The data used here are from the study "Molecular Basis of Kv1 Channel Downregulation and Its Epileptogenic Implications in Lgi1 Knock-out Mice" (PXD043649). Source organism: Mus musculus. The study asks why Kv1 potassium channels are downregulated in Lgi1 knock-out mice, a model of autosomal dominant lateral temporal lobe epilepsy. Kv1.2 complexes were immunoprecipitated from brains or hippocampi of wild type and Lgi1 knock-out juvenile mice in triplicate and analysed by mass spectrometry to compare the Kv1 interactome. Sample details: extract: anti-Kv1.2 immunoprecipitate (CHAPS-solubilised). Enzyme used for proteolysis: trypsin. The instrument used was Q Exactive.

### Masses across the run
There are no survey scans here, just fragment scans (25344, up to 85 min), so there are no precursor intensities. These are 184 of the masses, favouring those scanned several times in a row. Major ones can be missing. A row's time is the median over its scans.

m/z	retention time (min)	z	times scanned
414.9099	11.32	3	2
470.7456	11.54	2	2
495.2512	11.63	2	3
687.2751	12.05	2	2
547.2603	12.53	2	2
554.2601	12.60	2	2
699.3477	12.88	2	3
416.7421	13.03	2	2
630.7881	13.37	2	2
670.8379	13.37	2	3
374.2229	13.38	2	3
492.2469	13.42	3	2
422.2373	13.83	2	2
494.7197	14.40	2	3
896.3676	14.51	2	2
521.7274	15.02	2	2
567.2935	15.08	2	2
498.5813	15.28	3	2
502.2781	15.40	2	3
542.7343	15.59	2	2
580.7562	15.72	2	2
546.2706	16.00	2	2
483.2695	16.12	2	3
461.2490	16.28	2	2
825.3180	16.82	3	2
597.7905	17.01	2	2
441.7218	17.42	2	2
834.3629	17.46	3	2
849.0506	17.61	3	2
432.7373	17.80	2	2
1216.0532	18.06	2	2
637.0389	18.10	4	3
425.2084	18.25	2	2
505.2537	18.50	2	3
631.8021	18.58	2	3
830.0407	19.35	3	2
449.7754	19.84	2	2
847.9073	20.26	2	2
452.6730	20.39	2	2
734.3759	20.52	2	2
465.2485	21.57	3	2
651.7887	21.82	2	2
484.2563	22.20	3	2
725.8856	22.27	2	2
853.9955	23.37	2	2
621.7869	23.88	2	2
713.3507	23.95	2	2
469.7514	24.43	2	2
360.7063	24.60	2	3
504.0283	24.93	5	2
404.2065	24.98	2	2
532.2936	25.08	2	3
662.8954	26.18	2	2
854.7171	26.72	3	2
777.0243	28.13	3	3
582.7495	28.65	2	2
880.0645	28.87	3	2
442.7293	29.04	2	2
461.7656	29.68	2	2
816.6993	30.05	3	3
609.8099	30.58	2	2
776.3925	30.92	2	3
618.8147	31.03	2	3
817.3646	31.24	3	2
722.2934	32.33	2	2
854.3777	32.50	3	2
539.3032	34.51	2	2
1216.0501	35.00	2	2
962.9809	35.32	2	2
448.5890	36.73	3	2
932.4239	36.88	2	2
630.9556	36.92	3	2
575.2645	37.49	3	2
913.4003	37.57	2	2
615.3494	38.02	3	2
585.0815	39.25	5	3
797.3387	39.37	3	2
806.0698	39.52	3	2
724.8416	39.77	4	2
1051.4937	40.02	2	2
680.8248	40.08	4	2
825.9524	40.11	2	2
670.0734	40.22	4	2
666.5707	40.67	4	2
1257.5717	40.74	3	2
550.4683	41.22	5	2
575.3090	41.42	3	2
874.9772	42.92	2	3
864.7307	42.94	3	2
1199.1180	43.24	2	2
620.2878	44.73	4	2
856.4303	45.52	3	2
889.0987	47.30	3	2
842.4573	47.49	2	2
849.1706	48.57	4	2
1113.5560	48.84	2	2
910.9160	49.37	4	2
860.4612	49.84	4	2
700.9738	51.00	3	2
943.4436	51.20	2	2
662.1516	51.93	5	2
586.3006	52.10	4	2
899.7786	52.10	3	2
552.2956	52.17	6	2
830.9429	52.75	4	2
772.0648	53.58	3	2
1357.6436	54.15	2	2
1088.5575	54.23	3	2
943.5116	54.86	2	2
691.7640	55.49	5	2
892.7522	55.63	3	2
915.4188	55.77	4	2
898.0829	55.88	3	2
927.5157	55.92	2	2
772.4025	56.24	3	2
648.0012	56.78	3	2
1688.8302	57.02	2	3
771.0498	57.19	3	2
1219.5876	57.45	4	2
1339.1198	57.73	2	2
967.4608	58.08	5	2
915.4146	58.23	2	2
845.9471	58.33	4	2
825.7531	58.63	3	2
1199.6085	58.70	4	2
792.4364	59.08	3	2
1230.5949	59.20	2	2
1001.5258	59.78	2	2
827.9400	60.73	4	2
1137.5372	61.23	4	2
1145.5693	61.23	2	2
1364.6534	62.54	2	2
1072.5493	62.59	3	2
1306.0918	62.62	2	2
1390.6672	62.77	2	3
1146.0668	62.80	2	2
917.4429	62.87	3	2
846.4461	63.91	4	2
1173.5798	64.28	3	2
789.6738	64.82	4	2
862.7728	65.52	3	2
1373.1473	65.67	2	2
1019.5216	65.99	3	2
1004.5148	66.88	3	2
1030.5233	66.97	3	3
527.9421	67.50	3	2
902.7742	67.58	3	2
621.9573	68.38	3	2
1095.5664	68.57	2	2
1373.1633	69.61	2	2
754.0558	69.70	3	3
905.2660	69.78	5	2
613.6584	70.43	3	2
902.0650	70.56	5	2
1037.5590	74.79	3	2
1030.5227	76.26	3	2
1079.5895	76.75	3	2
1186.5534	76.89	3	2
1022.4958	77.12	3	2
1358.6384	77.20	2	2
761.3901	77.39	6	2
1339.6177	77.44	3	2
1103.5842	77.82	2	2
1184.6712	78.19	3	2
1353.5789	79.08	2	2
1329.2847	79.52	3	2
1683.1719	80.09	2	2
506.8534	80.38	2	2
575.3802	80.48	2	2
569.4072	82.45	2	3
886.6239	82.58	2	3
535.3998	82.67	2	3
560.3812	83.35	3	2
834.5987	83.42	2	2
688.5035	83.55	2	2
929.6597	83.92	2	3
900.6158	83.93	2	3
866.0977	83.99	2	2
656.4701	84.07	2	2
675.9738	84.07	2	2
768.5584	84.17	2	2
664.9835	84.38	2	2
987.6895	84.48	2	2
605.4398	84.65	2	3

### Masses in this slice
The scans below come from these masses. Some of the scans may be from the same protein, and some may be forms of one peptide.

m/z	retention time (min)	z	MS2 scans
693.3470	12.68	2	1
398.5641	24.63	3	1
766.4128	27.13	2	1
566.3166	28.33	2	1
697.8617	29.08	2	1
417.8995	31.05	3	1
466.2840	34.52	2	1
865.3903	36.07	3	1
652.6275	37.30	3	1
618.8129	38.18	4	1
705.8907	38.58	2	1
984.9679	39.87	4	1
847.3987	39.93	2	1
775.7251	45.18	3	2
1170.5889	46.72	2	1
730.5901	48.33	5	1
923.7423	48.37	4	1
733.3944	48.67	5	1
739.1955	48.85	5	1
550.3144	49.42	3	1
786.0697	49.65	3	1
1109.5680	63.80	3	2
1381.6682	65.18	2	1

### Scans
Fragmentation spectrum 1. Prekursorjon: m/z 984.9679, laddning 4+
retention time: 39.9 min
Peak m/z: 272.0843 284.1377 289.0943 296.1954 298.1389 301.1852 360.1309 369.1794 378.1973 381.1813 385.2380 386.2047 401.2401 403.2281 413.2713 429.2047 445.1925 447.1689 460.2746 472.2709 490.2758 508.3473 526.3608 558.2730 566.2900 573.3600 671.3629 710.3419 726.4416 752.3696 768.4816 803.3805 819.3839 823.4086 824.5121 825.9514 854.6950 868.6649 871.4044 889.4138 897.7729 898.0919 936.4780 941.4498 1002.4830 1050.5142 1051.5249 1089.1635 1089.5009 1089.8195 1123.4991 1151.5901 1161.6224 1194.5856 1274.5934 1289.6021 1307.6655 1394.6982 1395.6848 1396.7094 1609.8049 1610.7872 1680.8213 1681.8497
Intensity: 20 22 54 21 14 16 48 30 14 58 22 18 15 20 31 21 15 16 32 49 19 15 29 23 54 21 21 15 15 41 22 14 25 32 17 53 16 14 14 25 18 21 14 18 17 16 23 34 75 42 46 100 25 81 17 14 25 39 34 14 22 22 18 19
Potential peptides:
* LLDSLEPPGEPGPSTSIPENDTVDGREEK[Carboxymethyl]PAASDSSGK [30%]
* other [70%]
From: TFG protein (Tfg, Q9Z1A1), if the peptide is right
Annotated peaks: 378.20 y4, 819.38 y9, 710.34 y13++, 1274.59 y24++, 1089.50 y32+++, 671.36 b6, 1051.52 b10

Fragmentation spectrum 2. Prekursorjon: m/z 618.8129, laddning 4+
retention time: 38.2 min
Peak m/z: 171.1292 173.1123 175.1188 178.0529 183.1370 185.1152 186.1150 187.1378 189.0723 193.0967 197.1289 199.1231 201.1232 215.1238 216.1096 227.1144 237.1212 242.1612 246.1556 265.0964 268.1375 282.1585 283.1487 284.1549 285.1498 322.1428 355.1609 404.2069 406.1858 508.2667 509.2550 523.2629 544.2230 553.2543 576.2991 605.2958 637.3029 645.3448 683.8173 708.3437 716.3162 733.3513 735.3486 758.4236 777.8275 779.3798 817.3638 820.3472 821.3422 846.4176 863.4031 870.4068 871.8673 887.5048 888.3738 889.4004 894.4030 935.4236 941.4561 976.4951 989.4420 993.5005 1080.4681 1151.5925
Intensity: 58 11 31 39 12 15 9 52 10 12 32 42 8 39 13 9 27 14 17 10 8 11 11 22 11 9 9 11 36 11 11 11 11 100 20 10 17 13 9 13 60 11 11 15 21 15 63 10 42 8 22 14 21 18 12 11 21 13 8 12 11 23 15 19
Potential peptides:
* QLFHPEQLITGKE[Carbamidomethyl]DAANNYAR [80%]
* other [20%]
From: Tubulin alpha-1A chain (Tuba1a, P68369) (or a close relative), if the peptide is right
Annotated peaks: 175.12 y1, 246.16 y2, 523.26 y4, 637.30 y5, 708.34 y6, 779.38 y7, 894.40 y8, 1080.47 y9, 683.82 y12++, 993.50 b8, 508.27 b4-H2O, 509.26 b4-NH3, 735.35 b6-NH3, 863.40 b7-NH3, 976.50 b8-NH3

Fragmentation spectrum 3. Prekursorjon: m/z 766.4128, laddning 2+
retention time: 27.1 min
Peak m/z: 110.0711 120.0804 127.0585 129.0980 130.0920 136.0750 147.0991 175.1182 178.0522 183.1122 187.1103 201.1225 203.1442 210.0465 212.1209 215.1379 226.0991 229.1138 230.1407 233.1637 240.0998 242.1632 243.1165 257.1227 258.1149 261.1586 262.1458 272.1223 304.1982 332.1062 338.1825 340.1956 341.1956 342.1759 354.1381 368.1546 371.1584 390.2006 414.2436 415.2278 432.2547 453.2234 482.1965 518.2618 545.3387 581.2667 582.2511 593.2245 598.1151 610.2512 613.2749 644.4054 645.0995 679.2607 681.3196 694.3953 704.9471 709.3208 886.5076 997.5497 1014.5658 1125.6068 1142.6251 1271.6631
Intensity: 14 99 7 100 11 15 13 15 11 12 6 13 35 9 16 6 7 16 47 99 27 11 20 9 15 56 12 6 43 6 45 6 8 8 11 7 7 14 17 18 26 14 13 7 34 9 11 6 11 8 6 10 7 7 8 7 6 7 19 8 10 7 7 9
Potential peptides:
* FLEQQNQVLRT[Formyl]K [55%]
* FLEQQNQVLRTK[Formyl] [35%]
From: Keratin, type II cytoskeletal 2 epidermal (Krt2, Q3TTY5) (or a close relative), a common contaminant
Annotated peaks for the first candidate: 432.25 y3, 545.34 y4, 644.41 y5, 886.51 y7, 1014.57 y8, 1142.63 y9, 1271.66 y10, 261.16 b2, 390.20 b3, 518.26 b4, 414.24 y3-H2O, 415.23 y3-NH3, 1125.61 y9-NH3, 233.16 a2, 342.18 int(NQV), 120.08 imm F

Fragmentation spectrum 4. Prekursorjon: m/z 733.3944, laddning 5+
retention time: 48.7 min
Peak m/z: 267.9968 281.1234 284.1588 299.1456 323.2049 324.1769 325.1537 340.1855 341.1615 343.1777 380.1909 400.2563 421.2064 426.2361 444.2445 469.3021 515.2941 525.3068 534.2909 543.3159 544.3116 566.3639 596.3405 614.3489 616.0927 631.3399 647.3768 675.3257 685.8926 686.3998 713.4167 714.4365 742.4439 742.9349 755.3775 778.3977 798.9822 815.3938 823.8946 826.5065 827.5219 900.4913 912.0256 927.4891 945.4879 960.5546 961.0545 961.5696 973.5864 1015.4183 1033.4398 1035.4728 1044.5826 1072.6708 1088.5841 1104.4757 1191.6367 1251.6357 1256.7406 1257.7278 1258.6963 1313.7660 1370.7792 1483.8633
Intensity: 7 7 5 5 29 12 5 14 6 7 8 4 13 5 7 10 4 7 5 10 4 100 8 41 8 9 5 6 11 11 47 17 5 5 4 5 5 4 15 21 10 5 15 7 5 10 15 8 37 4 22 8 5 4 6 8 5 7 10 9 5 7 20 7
Potential peptides:
* VDKTVAPSTC[Carbamidomethyl]SK[Methyl]PTC[Carbamidomethyl]PPPELLGGPSVFIFPPKPK [35%]
* other [65%]
Annotated peaks: 566.36 y5, 826.51 y7, 973.59 y8, 1256.74 y11, 1313.77 y12, 1370.78 y13, 685.89 y13++, 1483.86 y14, 742.44 y14++, 798.98 y15++, 912.03 y17++, 960.55 y18++, 444.24 b4, 543.32 b5, 614.35 b6, 823.89 b15++, 426.24 b4-H2O, 525.31 b5-H2O, 596.34 b6-H2O, 815.39 b15-NH3++, 284.16 int(PSV), 323.20 int(PPK), 340.19 int(PEL), 400.26 int(KTVA), 421.21 int(PPPE), 534.29 int(PPPEL), 544.31 int(PSVFI), 647.38 int(PPPELL), 686.40 y13++ iso1, 961.05 y18++ iso1

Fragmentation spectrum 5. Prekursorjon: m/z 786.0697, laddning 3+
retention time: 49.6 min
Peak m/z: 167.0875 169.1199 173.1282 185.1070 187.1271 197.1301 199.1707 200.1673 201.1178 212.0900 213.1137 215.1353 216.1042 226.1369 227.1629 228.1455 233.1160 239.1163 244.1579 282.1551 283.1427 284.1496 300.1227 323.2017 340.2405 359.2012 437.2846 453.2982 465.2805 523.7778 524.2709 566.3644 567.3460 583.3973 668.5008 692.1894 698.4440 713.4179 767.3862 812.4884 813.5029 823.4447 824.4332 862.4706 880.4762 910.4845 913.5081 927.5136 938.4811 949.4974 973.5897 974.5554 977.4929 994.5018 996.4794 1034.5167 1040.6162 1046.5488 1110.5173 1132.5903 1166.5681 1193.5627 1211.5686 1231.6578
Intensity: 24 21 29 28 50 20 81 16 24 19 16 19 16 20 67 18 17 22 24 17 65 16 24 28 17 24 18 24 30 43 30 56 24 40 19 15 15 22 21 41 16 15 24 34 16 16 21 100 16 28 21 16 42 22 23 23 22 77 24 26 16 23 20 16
Potential peptides: unknown

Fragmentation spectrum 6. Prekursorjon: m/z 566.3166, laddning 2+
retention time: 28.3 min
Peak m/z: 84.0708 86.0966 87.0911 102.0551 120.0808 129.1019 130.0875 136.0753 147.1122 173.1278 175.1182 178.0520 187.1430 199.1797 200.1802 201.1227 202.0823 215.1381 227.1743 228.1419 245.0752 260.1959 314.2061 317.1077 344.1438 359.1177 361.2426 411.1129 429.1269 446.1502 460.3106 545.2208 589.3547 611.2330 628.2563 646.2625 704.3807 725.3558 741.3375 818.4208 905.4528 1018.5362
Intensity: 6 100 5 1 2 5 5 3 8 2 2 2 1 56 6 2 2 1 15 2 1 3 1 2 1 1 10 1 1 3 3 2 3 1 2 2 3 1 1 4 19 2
Potential peptides:
* LLSNDEVTIK [99%]
From: TFG protein (Tfg, Q9Z1A1)
Annotated peaks: 147.11 y1, 260.20 y2, 361.24 y3, 460.31 y4, 589.35 y5, 704.38 y6, 818.42 y7, 905.45 y8, 1018.54 y9, 227.17 b2, 314.21 b3, 129.10 y1-H2O, 130.09 y1-NH3, 199.18 a2, 173.13 int(LS-CO), 187.14 int(TI-CO), 201.12 int(LS), 202.08 int(SN), 215.14 int(TI), 245.08 int(DE), 317.11 int(SND), 344.14 int(DEV), 359.12 int(NDE), 446.15 int(SNDE), 86.10 imm L/I, 102.06 imm E

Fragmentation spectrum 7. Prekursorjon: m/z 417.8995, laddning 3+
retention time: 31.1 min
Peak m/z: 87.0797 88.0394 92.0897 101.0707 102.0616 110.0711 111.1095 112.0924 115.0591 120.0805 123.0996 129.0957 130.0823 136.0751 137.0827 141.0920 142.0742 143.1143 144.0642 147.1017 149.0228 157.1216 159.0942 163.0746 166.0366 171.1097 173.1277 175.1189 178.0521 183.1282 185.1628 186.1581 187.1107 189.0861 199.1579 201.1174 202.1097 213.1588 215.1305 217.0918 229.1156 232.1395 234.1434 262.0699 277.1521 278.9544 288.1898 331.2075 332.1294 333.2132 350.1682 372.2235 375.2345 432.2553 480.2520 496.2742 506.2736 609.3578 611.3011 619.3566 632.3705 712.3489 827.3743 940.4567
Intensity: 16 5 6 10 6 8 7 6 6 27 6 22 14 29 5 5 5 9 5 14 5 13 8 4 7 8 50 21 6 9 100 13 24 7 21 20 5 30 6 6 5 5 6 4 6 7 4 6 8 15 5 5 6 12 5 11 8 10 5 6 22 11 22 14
Potential peptides:
* VLVLDTDYK[Carboxymethyl]K [55%]
* VLVLDTDYKK[Carboxymethyl] [15%]
* other [30%]
From: Beta-lactoglobulin (LGB, P02754, Bos taurus), a common contaminant, if the peptide is right
Annotated peaks for the first candidate: 333.21 y2, 496.27 y3, 611.30 y4, 712.35 y5, 827.37 y6, 940.46 y7, 213.16 b2, 185.16 a2, 88.04 imm D, 136.08 imm Y

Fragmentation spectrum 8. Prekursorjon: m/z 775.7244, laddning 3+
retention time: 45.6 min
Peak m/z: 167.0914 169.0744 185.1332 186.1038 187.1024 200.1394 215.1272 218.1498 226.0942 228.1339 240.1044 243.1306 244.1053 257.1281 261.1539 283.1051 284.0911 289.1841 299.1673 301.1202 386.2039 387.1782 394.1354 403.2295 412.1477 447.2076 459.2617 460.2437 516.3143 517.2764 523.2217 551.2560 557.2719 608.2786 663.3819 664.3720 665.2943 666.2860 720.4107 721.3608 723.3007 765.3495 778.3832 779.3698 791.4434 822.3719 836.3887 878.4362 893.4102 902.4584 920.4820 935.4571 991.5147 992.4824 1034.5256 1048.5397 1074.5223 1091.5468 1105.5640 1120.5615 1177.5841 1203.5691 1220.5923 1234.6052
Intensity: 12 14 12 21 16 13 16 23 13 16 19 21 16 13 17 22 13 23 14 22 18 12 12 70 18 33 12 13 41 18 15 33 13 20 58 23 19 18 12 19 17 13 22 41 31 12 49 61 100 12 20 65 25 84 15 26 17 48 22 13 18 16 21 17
Potential peptides: no confident match

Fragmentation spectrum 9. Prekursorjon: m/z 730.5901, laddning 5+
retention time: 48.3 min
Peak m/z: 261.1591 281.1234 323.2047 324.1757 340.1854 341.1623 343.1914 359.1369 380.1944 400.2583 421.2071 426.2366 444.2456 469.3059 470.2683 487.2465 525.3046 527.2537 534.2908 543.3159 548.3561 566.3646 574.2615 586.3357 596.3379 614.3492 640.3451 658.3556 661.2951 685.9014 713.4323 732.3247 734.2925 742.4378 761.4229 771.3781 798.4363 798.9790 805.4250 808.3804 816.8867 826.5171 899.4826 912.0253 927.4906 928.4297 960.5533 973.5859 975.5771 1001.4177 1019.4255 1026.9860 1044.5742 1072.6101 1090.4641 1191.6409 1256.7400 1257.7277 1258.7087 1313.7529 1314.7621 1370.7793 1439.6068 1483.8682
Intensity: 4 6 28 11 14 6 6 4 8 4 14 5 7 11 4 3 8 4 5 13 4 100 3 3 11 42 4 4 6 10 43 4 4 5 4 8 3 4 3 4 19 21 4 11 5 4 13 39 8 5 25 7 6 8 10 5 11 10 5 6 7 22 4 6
Potential peptides:
* VDKTVAPSTC[Carbamidomethyl]SKPTC[Carbamidomethyl]PPPELLGGPSVFIFPPKPK [99%]
Annotated peaks: 469.31 y4, 566.36 y5, 713.43 y6, 826.52 y7, 973.59 y8, 1256.74 y11, 1313.75 y12, 1370.78 y13, 685.90 y13++, 1483.87 y14, 742.44 y14++, 798.98 y15++, 912.03 y17++, 960.55 y18++, 444.25 b4, 543.32 b5, 614.35 b6, 798.44 b8, 899.48 b9, 816.89 b15++, 1026.99 b19++, 426.24 b4-H2O, 525.30 b5-H2O, 596.34 b6-H2O, 808.38 b15-NH3++, 261.16 int(FI), 323.20 int(PPK), 340.19 int(PEL), 359.14 int(PTC[Carbamidomethyl]), 421.21 int(PPPE), 534.29 int(PPPEL), 661.30 int(PSTC[Carbamidomethyl]SK), 1314.76 y12 iso1

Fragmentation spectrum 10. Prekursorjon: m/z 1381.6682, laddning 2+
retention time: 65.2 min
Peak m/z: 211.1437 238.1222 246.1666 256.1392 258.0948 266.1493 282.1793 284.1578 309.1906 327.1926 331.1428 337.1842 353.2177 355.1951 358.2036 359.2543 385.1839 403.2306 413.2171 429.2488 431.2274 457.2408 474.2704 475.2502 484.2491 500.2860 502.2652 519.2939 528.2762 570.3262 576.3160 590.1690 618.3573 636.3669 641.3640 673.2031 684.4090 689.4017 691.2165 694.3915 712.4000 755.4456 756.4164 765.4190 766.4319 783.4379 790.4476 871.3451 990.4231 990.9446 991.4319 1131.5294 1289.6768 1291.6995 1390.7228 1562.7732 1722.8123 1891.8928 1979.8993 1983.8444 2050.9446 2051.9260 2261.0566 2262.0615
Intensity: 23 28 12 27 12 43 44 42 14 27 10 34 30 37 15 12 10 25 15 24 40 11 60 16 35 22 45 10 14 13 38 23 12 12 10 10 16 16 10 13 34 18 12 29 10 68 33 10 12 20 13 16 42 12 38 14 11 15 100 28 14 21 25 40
Potential peptides:
* APSVFPLAPC[Carbamidomethyl]C[Carbamidomethyl]GDTPS[Formyl]STVTLGC[Carbamidomethyl]LVK [15%]
* APSVFPLAPC[Carbamidomethyl]C[Carbamidomethyl]GDTPSS[Formyl]TVTLGC[Carbamidomethyl]LVK [15%]
* APSVFPLAPC[Carbamidomethyl]C[Carbamidomethyl]GDTPSST[Formyl]VTLGC[Carbamidomethyl]LVK [10%]
* other [60%]
Annotated peaks for the first candidate: 519.29 y4, 576.32 y5, 689.40 y6, 790.45 y7, 1289.68 y12, 1390.72 y13, 1562.77 y15, 1722.81 y16, 1979.90 y18, 2261.06 y21, 355.20 b4, 502.27 b5, 712.40 b7, 783.44 b8, 337.18 b4-H2O, 484.25 b5-H2O, 694.39 b7-H2O, 765.42 b8-H2O, 474.27 a5, 684.41 a7, 755.45 a8, 211.14 int(PL), 266.15 int(PSV-H2O), 282.18 int(PLA), 284.16 int(PSV), 331.14 int(LGC[Carbamidomethyl]), 429.25 int(FPLA), 431.23 int(PSVF), 590.17 int(PC[Carbamidomethyl]C[Carbamidomethyl]GD), 641.36 int(PSVFPL), 691.22 int(PC[Carbamidomethyl]C[Carbamidomethyl]GDT), 2262.06 y21 iso1

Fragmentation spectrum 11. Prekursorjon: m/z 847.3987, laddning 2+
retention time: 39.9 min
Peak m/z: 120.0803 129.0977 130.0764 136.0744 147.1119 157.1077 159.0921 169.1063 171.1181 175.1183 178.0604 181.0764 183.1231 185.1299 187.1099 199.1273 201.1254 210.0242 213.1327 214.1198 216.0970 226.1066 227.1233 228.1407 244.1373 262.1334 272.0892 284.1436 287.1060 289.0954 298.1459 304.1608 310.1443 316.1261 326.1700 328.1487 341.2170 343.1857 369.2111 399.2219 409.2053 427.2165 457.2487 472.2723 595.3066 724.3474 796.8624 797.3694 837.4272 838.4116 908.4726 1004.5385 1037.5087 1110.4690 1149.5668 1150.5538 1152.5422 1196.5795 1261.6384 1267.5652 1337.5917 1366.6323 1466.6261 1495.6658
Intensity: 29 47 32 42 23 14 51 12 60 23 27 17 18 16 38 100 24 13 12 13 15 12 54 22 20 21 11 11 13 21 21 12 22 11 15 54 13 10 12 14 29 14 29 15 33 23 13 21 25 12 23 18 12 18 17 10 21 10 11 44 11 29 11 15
Potential peptides:
* TPEVDDEALEK[Carboxymethyl]FDK [75%]
* other [25%]
From: Beta-lactoglobulin (LGB, P02754, Bos taurus), a common contaminant, if the peptide is right
Annotated peaks: 147.11 y1, 409.21 y3, 595.31 y4, 724.35 y5, 837.43 y6, 908.47 y7, 1037.51 y8, 1152.54 y9, 1267.57 y10, 1366.63 y11, 1495.67 y12, 796.86 y13++, 328.15 b3, 427.22 b4, 399.22 a4, 326.17 int(PEV), 120.08 imm F, 797.37 y13++ iso1

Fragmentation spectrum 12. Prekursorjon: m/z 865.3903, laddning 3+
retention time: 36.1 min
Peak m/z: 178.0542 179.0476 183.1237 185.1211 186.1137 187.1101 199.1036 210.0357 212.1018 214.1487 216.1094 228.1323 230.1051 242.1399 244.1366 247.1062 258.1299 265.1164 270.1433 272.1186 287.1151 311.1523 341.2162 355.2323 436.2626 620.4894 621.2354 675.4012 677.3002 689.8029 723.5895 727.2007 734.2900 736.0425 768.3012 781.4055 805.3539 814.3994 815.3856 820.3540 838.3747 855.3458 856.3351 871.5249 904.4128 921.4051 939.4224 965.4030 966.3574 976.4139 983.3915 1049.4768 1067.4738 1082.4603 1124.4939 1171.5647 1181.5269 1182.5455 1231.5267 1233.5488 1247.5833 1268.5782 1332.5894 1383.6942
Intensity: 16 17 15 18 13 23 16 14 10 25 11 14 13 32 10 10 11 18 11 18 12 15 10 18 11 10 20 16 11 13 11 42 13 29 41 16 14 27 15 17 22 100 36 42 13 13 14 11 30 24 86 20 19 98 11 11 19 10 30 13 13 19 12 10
Potential peptides:
* E[Carbamidomethyl]YTC[Carbamidomethyl]KVTQGTTSVVQSFNRGDC[Carbamidomethyl] [25%]
* EYTC[Carbamidomethyl]K[Carbamidomethyl]VTQGTTSVVQSFNRGDC[Carbamidomethyl] [25%]
* [Carbamidomethyl]-EYTC[Carbamidomethyl]KVTQGTTSVVQSFNRGDC[Carbamidomethyl] [25%]
* other [25%]
Annotated peaks for the first candidate: 179.05 y1, 621.24 y5, 768.30 y6, 855.35 y7, 983.39 y8, 1082.46 y9, 1181.53 y10, 838.37 b6, 939.42 b7, 1067.47 b8, 1124.49 b9, 966.36 y8-NH3, 820.35 b6-H2O, 921.41 b7-H2O, 1049.48 b8-H2O, 228.13 int(VQ), 247.11 int(YT-H2O), 265.12 int(YT)

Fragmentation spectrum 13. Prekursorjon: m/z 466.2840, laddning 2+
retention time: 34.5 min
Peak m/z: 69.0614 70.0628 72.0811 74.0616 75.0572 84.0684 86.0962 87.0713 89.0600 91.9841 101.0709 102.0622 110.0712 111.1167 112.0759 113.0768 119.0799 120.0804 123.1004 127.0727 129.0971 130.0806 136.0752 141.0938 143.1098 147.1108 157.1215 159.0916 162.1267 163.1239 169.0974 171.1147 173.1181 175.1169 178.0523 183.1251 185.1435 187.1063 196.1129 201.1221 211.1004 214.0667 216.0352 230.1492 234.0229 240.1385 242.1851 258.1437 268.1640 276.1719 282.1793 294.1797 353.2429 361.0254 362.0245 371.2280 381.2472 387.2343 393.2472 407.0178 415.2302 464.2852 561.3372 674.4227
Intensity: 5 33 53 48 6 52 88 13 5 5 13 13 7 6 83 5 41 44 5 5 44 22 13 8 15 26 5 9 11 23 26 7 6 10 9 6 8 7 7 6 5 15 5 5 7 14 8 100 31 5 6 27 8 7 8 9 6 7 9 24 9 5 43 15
Potential peptides:
* TK[Formyl]IPAVFK [80%]
* [Formyl]-TKIPAVFK [5%]
From: Beta-lactoglobulin (LGB, P02754, Bos taurus), a common contaminant
Annotated peaks for the first candidate: 147.11 y1, 294.18 y2, 393.25 y3, 464.29 y4, 561.34 y5, 674.42 y6, 258.14 b2, 371.23 b3, 276.17 y2-H2O, 230.15 a2, 169.10 int(PA), 268.16 int(PAV), 282.18 int(IPA), 381.25 int(IPAV), 415.23 int(PAVF), 70.06 imm P, 72.08 imm V, 86.10 imm L/I, 120.08 imm F

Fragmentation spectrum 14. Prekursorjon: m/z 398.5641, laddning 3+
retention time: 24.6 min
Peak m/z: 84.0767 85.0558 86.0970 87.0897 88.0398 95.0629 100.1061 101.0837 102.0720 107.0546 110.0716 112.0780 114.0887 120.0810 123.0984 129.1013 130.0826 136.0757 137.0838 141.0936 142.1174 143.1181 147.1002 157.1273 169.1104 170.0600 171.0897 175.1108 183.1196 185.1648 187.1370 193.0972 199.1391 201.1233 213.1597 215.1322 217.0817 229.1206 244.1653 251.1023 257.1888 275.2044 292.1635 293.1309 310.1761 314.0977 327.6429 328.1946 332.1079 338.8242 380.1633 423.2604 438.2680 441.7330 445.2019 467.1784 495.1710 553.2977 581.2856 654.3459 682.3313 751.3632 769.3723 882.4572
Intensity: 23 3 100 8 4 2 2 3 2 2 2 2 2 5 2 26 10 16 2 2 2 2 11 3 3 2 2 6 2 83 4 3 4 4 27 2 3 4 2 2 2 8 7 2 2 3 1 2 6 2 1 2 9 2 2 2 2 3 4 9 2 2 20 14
Potential peptides:
* VLVLDTDYKK [99%]
From: Beta-lactoglobulin (LGB, P02754, Bos taurus), a common contaminant
Annotated peaks: 275.20 y2, 438.27 y3, 553.30 y4, 654.35 y5, 769.37 y6, 882.46 y7, 441.73 y7++, 213.16 b2, 129.10 y1-H2O, 751.36 y6-H2O, 185.16 a2, 217.08 int(DT), 292.16 int(YK), 314.10 int(DTD-H2O), 332.11 int(DTD), 495.17 int(DTDY), 86.10 imm L/I, 88.04 imm D, 136.08 imm Y

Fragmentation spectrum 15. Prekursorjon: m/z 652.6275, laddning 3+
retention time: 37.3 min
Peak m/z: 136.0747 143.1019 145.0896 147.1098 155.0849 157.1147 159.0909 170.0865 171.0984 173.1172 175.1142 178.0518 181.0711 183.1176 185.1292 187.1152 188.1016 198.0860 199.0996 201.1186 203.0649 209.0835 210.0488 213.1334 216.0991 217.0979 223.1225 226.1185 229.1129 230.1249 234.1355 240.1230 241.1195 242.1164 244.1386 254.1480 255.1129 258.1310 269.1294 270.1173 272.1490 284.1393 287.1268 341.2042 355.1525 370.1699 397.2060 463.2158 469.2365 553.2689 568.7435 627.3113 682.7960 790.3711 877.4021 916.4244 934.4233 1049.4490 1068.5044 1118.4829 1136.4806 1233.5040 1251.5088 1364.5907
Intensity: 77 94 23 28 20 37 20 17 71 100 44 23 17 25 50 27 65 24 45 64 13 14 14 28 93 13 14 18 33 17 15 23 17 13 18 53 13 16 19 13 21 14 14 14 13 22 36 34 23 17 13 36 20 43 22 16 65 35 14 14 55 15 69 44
Potential peptides: unidentified

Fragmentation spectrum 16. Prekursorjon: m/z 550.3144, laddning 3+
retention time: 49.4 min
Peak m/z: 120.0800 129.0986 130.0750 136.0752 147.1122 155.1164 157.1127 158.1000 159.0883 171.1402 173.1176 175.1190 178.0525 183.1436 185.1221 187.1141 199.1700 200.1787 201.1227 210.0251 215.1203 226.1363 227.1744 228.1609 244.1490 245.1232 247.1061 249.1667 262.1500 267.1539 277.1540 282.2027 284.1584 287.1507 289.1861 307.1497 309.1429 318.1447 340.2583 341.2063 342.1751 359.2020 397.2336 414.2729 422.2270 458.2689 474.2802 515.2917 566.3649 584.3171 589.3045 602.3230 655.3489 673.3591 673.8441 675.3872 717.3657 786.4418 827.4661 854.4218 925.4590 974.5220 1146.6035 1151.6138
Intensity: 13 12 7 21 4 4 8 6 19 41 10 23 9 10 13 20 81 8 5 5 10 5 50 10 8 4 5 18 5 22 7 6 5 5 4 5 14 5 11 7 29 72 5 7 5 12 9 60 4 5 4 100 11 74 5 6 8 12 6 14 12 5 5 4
Potential peptides:
* LLIYTASTLASGVPSR [75%]
* other [25%]
Annotated peaks: 175.12 y1, 262.15 y2, 359.20 y3, 458.27 y4, 515.29 y5, 602.32 y6, 673.36 y7, 786.44 y8, 974.52 y10, 1146.60 y12, 227.17 b2, 340.26 b3, 245.12 y2-NH3, 342.18 y3-NH3, 584.32 y6-H2O, 277.15 int(IY), 284.16 int(VPS), 136.08 imm Y

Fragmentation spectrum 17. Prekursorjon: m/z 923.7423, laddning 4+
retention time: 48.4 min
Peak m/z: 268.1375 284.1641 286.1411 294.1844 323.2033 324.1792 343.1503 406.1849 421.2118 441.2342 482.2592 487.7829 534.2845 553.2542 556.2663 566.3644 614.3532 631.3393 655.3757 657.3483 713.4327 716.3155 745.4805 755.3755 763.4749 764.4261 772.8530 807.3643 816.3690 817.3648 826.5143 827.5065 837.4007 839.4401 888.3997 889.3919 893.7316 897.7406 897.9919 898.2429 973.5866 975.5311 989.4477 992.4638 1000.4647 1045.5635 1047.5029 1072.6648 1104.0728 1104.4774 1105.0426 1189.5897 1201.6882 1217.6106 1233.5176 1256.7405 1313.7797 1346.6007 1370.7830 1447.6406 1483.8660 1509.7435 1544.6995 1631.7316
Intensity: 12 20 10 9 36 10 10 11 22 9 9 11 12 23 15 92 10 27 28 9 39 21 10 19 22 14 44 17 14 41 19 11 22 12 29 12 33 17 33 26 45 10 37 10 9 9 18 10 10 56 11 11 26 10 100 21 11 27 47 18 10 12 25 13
Potential peptides: none found

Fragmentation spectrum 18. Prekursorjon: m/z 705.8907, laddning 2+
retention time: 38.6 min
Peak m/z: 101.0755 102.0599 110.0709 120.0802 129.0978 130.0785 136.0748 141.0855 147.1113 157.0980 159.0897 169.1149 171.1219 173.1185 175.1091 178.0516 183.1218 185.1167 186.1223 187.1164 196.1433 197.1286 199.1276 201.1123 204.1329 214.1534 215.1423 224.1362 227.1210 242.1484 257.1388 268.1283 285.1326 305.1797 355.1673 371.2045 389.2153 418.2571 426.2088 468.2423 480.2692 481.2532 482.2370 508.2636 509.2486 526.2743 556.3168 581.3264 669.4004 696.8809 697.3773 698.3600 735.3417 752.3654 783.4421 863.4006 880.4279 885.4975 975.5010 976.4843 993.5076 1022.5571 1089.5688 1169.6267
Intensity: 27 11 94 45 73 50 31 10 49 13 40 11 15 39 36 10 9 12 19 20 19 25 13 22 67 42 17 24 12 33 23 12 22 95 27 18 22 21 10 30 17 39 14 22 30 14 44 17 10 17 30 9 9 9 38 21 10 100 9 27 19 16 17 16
Potential peptides:
* QLFHPEQLITGK [99%]
From: Tubulin alpha-1A chain (Tuba1a, P68369) (or a close relative)
Annotated peaks: 147.11 y1, 204.13 y2, 305.18 y3, 885.50 y8, 1022.56 y9, 1169.63 y10, 242.15 b2, 389.22 b3, 526.27 b4, 752.37 b6, 880.43 b7, 993.51 b8, 186.12 y2-H2O, 224.14 b2-H2O, 371.20 b3-H2O, 508.26 b4-H2O, 509.25 b4-NH3, 735.34 b6-NH3, 863.40 b7-NH3, 975.50 b8-H2O, 976.48 b8-NH3, 1089.57 b9-NH3, 214.15 a2, 696.88 precursor-H2O++, 697.38 precursor-NH3++, 257.14 int(FH-CO), 285.13 int(FH), 468.24 int(PEQL), 581.33 int(PEQLI), 110.07 imm H, 120.08 imm F

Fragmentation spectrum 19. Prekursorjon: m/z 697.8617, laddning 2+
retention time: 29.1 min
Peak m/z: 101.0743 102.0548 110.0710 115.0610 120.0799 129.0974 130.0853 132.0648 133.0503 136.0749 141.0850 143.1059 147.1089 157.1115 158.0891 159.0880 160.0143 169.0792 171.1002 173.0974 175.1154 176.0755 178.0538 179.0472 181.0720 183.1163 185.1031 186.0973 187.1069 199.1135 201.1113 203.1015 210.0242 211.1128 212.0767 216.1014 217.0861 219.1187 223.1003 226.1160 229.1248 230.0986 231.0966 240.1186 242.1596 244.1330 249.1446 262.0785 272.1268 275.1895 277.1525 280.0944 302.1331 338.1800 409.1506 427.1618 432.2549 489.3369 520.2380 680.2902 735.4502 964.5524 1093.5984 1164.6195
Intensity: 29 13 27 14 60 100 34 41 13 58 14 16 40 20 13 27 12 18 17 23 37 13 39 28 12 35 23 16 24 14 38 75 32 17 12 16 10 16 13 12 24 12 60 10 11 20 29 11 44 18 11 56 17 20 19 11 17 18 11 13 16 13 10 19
Potential peptides:
* [Acetyl]-TSAENDFVTIKK [30%]
* other [70%]
From: Keratin, type II cytoskeletal 2 epidermal (Krt2, Q3TTY5) (or a close relative), a common contaminant, if the peptide is right
Annotated peaks: 489.34 y4, 1164.62 y10, 231.10 b2, 302.13 b3, 130.09 y1-NH3, 203.10 a2, 102.05 imm E, 120.08 imm F

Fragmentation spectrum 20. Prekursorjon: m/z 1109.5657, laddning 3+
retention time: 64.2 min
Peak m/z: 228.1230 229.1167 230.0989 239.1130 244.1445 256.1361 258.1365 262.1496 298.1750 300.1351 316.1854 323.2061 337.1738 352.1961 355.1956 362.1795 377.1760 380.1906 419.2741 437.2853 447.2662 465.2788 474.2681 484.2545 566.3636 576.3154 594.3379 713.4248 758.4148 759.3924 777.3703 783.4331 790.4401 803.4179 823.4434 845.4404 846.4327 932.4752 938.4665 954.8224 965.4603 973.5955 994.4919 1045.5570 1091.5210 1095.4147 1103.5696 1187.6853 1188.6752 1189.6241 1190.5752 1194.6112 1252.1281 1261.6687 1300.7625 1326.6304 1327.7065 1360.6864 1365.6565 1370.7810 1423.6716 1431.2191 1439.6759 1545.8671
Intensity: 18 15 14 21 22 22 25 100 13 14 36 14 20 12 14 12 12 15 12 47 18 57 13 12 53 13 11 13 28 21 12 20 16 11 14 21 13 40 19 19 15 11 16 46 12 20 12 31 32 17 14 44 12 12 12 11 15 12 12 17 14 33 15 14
Potential peptides:
* IITHPNFNGNTLDNDIM[Oxidation]LIKLSSPATLNSR via the M+1 peak [65%]
* IITHPNFN[Deamidated]GNTLDNDIM[Oxidation]LIKLSSPATLNSR [20%]
* other [15%]
From: Trypsin (P00761, Sus scrofa), a common contaminant
Annotated peaks for the first candidate: 262.15 y2, 758.41 y7, 845.44 y8, 932.48 y9, 1045.56 y10, 1252.13 y23++, 1431.22 y26++, 465.28 b4, 823.44 b7, 447.27 b4-H2O, 1091.52 b10-NH3, 437.29 a4, 1103.57 precursor-NH3+++, 352.20 int(ITH)

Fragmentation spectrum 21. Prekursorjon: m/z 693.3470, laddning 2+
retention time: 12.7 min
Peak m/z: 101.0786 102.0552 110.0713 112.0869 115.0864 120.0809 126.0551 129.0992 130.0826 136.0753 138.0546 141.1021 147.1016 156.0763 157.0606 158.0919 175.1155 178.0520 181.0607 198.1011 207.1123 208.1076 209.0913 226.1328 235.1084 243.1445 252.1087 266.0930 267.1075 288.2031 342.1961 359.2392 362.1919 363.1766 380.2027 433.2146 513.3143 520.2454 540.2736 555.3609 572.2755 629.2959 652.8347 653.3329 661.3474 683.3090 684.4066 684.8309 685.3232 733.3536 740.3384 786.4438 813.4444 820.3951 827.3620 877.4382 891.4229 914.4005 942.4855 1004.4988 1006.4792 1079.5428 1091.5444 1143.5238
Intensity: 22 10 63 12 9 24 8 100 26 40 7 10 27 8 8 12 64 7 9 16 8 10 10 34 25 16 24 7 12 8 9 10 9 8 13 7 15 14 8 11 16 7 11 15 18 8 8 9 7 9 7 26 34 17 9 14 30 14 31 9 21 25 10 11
Potential peptides:
* KNHEEEM[Oxidation]LALR [99%]
From: Keratin, type I cytoskeletal 16 (KRT16, P08779, Homo sapiens) (or a close relative), a common contaminant
Annotated peaks: 175.12 y1, 288.20 y2, 359.24 y3, 877.44 y7, 1006.48 y8, 1143.52 y9, 572.28 y9++, 629.30 y10++, 243.14 b2, 380.20 b3, 158.09 y1-NH3, 555.36 y5-CH4SO, 813.44 y7-CH4SO, 942.49 y8-CH4SO, 1079.54 y9-CH4SO, 540.27 y9-CH4SO++, 362.19 b3-H2O, 363.18 b3-NH3, 661.35 precursor-CH4SO++, 684.83 precursor-NH3++, 102.06 imm E, 110.07 imm H, 112.09 imm R-NH3

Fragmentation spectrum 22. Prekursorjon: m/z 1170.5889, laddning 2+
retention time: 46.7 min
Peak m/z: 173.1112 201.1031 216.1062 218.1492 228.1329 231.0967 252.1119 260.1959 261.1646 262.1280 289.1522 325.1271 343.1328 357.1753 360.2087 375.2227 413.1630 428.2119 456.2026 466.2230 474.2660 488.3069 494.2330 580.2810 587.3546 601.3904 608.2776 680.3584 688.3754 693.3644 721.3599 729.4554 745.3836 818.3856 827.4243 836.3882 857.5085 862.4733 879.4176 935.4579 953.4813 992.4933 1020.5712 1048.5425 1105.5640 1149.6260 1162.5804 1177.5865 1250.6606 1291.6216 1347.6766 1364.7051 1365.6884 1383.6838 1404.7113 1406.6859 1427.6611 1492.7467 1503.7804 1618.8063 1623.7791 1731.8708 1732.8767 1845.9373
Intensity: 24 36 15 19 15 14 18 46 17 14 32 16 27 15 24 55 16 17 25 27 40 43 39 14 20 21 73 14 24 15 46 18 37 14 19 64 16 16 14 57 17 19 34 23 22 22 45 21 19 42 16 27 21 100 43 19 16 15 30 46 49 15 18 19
Potential peptides:
* MC[Carbamidomethyl]RNIFVLQQNLTNITMSR via the M+1 peak [45%]
* MC[Carbamidomethyl]RNIFLVQQNLTNITMSR via the M+1 peak [10%]
* other [45%]
From: Exocyst complex component 4 (Exoc4, O35382), if the peptide is right
Annotated peaks for the first candidate: 494.23 y4, 721.36 y6, 1177.59 y10, 1162.58 b9, 1618.81 b13, 1732.88 b14, 1845.94 b15

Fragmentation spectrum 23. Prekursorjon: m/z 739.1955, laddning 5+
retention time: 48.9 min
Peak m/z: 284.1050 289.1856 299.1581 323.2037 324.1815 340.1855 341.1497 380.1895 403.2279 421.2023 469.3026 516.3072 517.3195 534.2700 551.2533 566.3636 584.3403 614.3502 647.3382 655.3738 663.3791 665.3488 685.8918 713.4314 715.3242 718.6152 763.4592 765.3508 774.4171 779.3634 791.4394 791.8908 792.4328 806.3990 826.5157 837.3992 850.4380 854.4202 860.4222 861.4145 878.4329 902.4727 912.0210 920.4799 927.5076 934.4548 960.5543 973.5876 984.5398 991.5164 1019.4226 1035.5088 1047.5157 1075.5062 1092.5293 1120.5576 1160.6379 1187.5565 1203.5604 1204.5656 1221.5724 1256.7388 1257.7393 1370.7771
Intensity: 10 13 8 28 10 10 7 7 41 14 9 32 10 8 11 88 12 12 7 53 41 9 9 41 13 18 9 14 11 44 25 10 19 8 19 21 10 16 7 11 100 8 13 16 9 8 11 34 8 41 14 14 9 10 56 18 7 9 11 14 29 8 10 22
Potential peptides: no peptide assigned

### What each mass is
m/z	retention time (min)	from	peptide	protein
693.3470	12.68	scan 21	KNHEEEM[Oxidation]LALR	KRT16 of Homo sapiens (or a close relative), a contaminant
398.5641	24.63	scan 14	VLVLDTDYKK	LGB of Bos taurus, a contaminant
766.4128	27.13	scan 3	FLEQQNQVLRT[Formyl]K (site uncertain)	Krt2 (or a close relative), a contaminant
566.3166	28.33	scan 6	LLSNDEVTIK	Tfg
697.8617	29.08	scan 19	[Acetyl]-TSAENDFVTIKK (only a guess)	Krt2 (or a close relative), a contaminant, if the peptide is right
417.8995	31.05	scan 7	VLVLDTDYK[Carboxymethyl]K (uncertain)	LGB of Bos taurus, a contaminant, if the peptide is right
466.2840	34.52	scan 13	TK[Formyl]IPAVFK (site uncertain)	LGB of Bos taurus, a contaminant
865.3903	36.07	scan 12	E[Carbamidomethyl]YTC[Carbamidomethyl]KVTQGTTSVVQSFNRGDC[Carbamidomethyl] (only a guess)	-
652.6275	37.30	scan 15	unassigned	-
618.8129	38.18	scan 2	QLFHPEQLITGKE[Carbamidomethyl]DAANNYAR (uncertain)	Tuba1a (or a close relative), if the peptide is right
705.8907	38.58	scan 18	QLFHPEQLITGK	Tuba1a (or a close relative)
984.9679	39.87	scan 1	LLDSLEPPGEPGPSTSIPENDTVDGREEK[Carboxymethyl]PAASDSSGK (only a guess)	Tfg, if the peptide is right
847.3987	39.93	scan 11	TPEVDDEALEK[Carboxymethyl]FDK (uncertain)	LGB of Bos taurus, a contaminant, if the peptide is right
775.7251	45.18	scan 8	unassigned	-
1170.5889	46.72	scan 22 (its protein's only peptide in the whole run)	MC[Carbamidomethyl]RNIFVLQQNLTNITMSR via the M+1 peak (only a guess)	Exoc4, if the peptide is right (rests on one peptide)
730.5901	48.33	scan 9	VDKTVAPSTC[Carbamidomethyl]SKPTC[Carbamidomethyl]PPPELLGGPSVFIFPPKPK	-
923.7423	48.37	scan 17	unassigned	-
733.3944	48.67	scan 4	VDKTVAPSTC[Carbamidomethyl]SK[Methyl]PTC[Carbamidomethyl]PPPELLGGPSVFIFPPKPK (only a guess)	-
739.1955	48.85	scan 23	unassigned	-
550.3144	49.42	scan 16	LLIYTASTLASGVPSR (uncertain)	-
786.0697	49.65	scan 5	unassigned	-
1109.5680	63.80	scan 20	IITHPNFNGNTLDNDIM[Oxidation]LIKLSSPATLNSR via the M+1 peak (modification uncertain)	Trypsin (P00761) of Sus scrofa, a contaminant
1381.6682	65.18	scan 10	APSVFPLAPC[Carbamidomethyl]C[Carbamidomethyl]GDTPS[Formyl]STVTLGC[Carbamidomethyl]LVK (only a guess)	-

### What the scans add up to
- Scans 13 and 14: 2 peptides of Beta-lactoglobulin (LGB, P02754, Bos taurus), a common contaminant. These scans cover residues 92-99 and 108-117 of its 178 residues. Scans 7 and 11 may belong here too.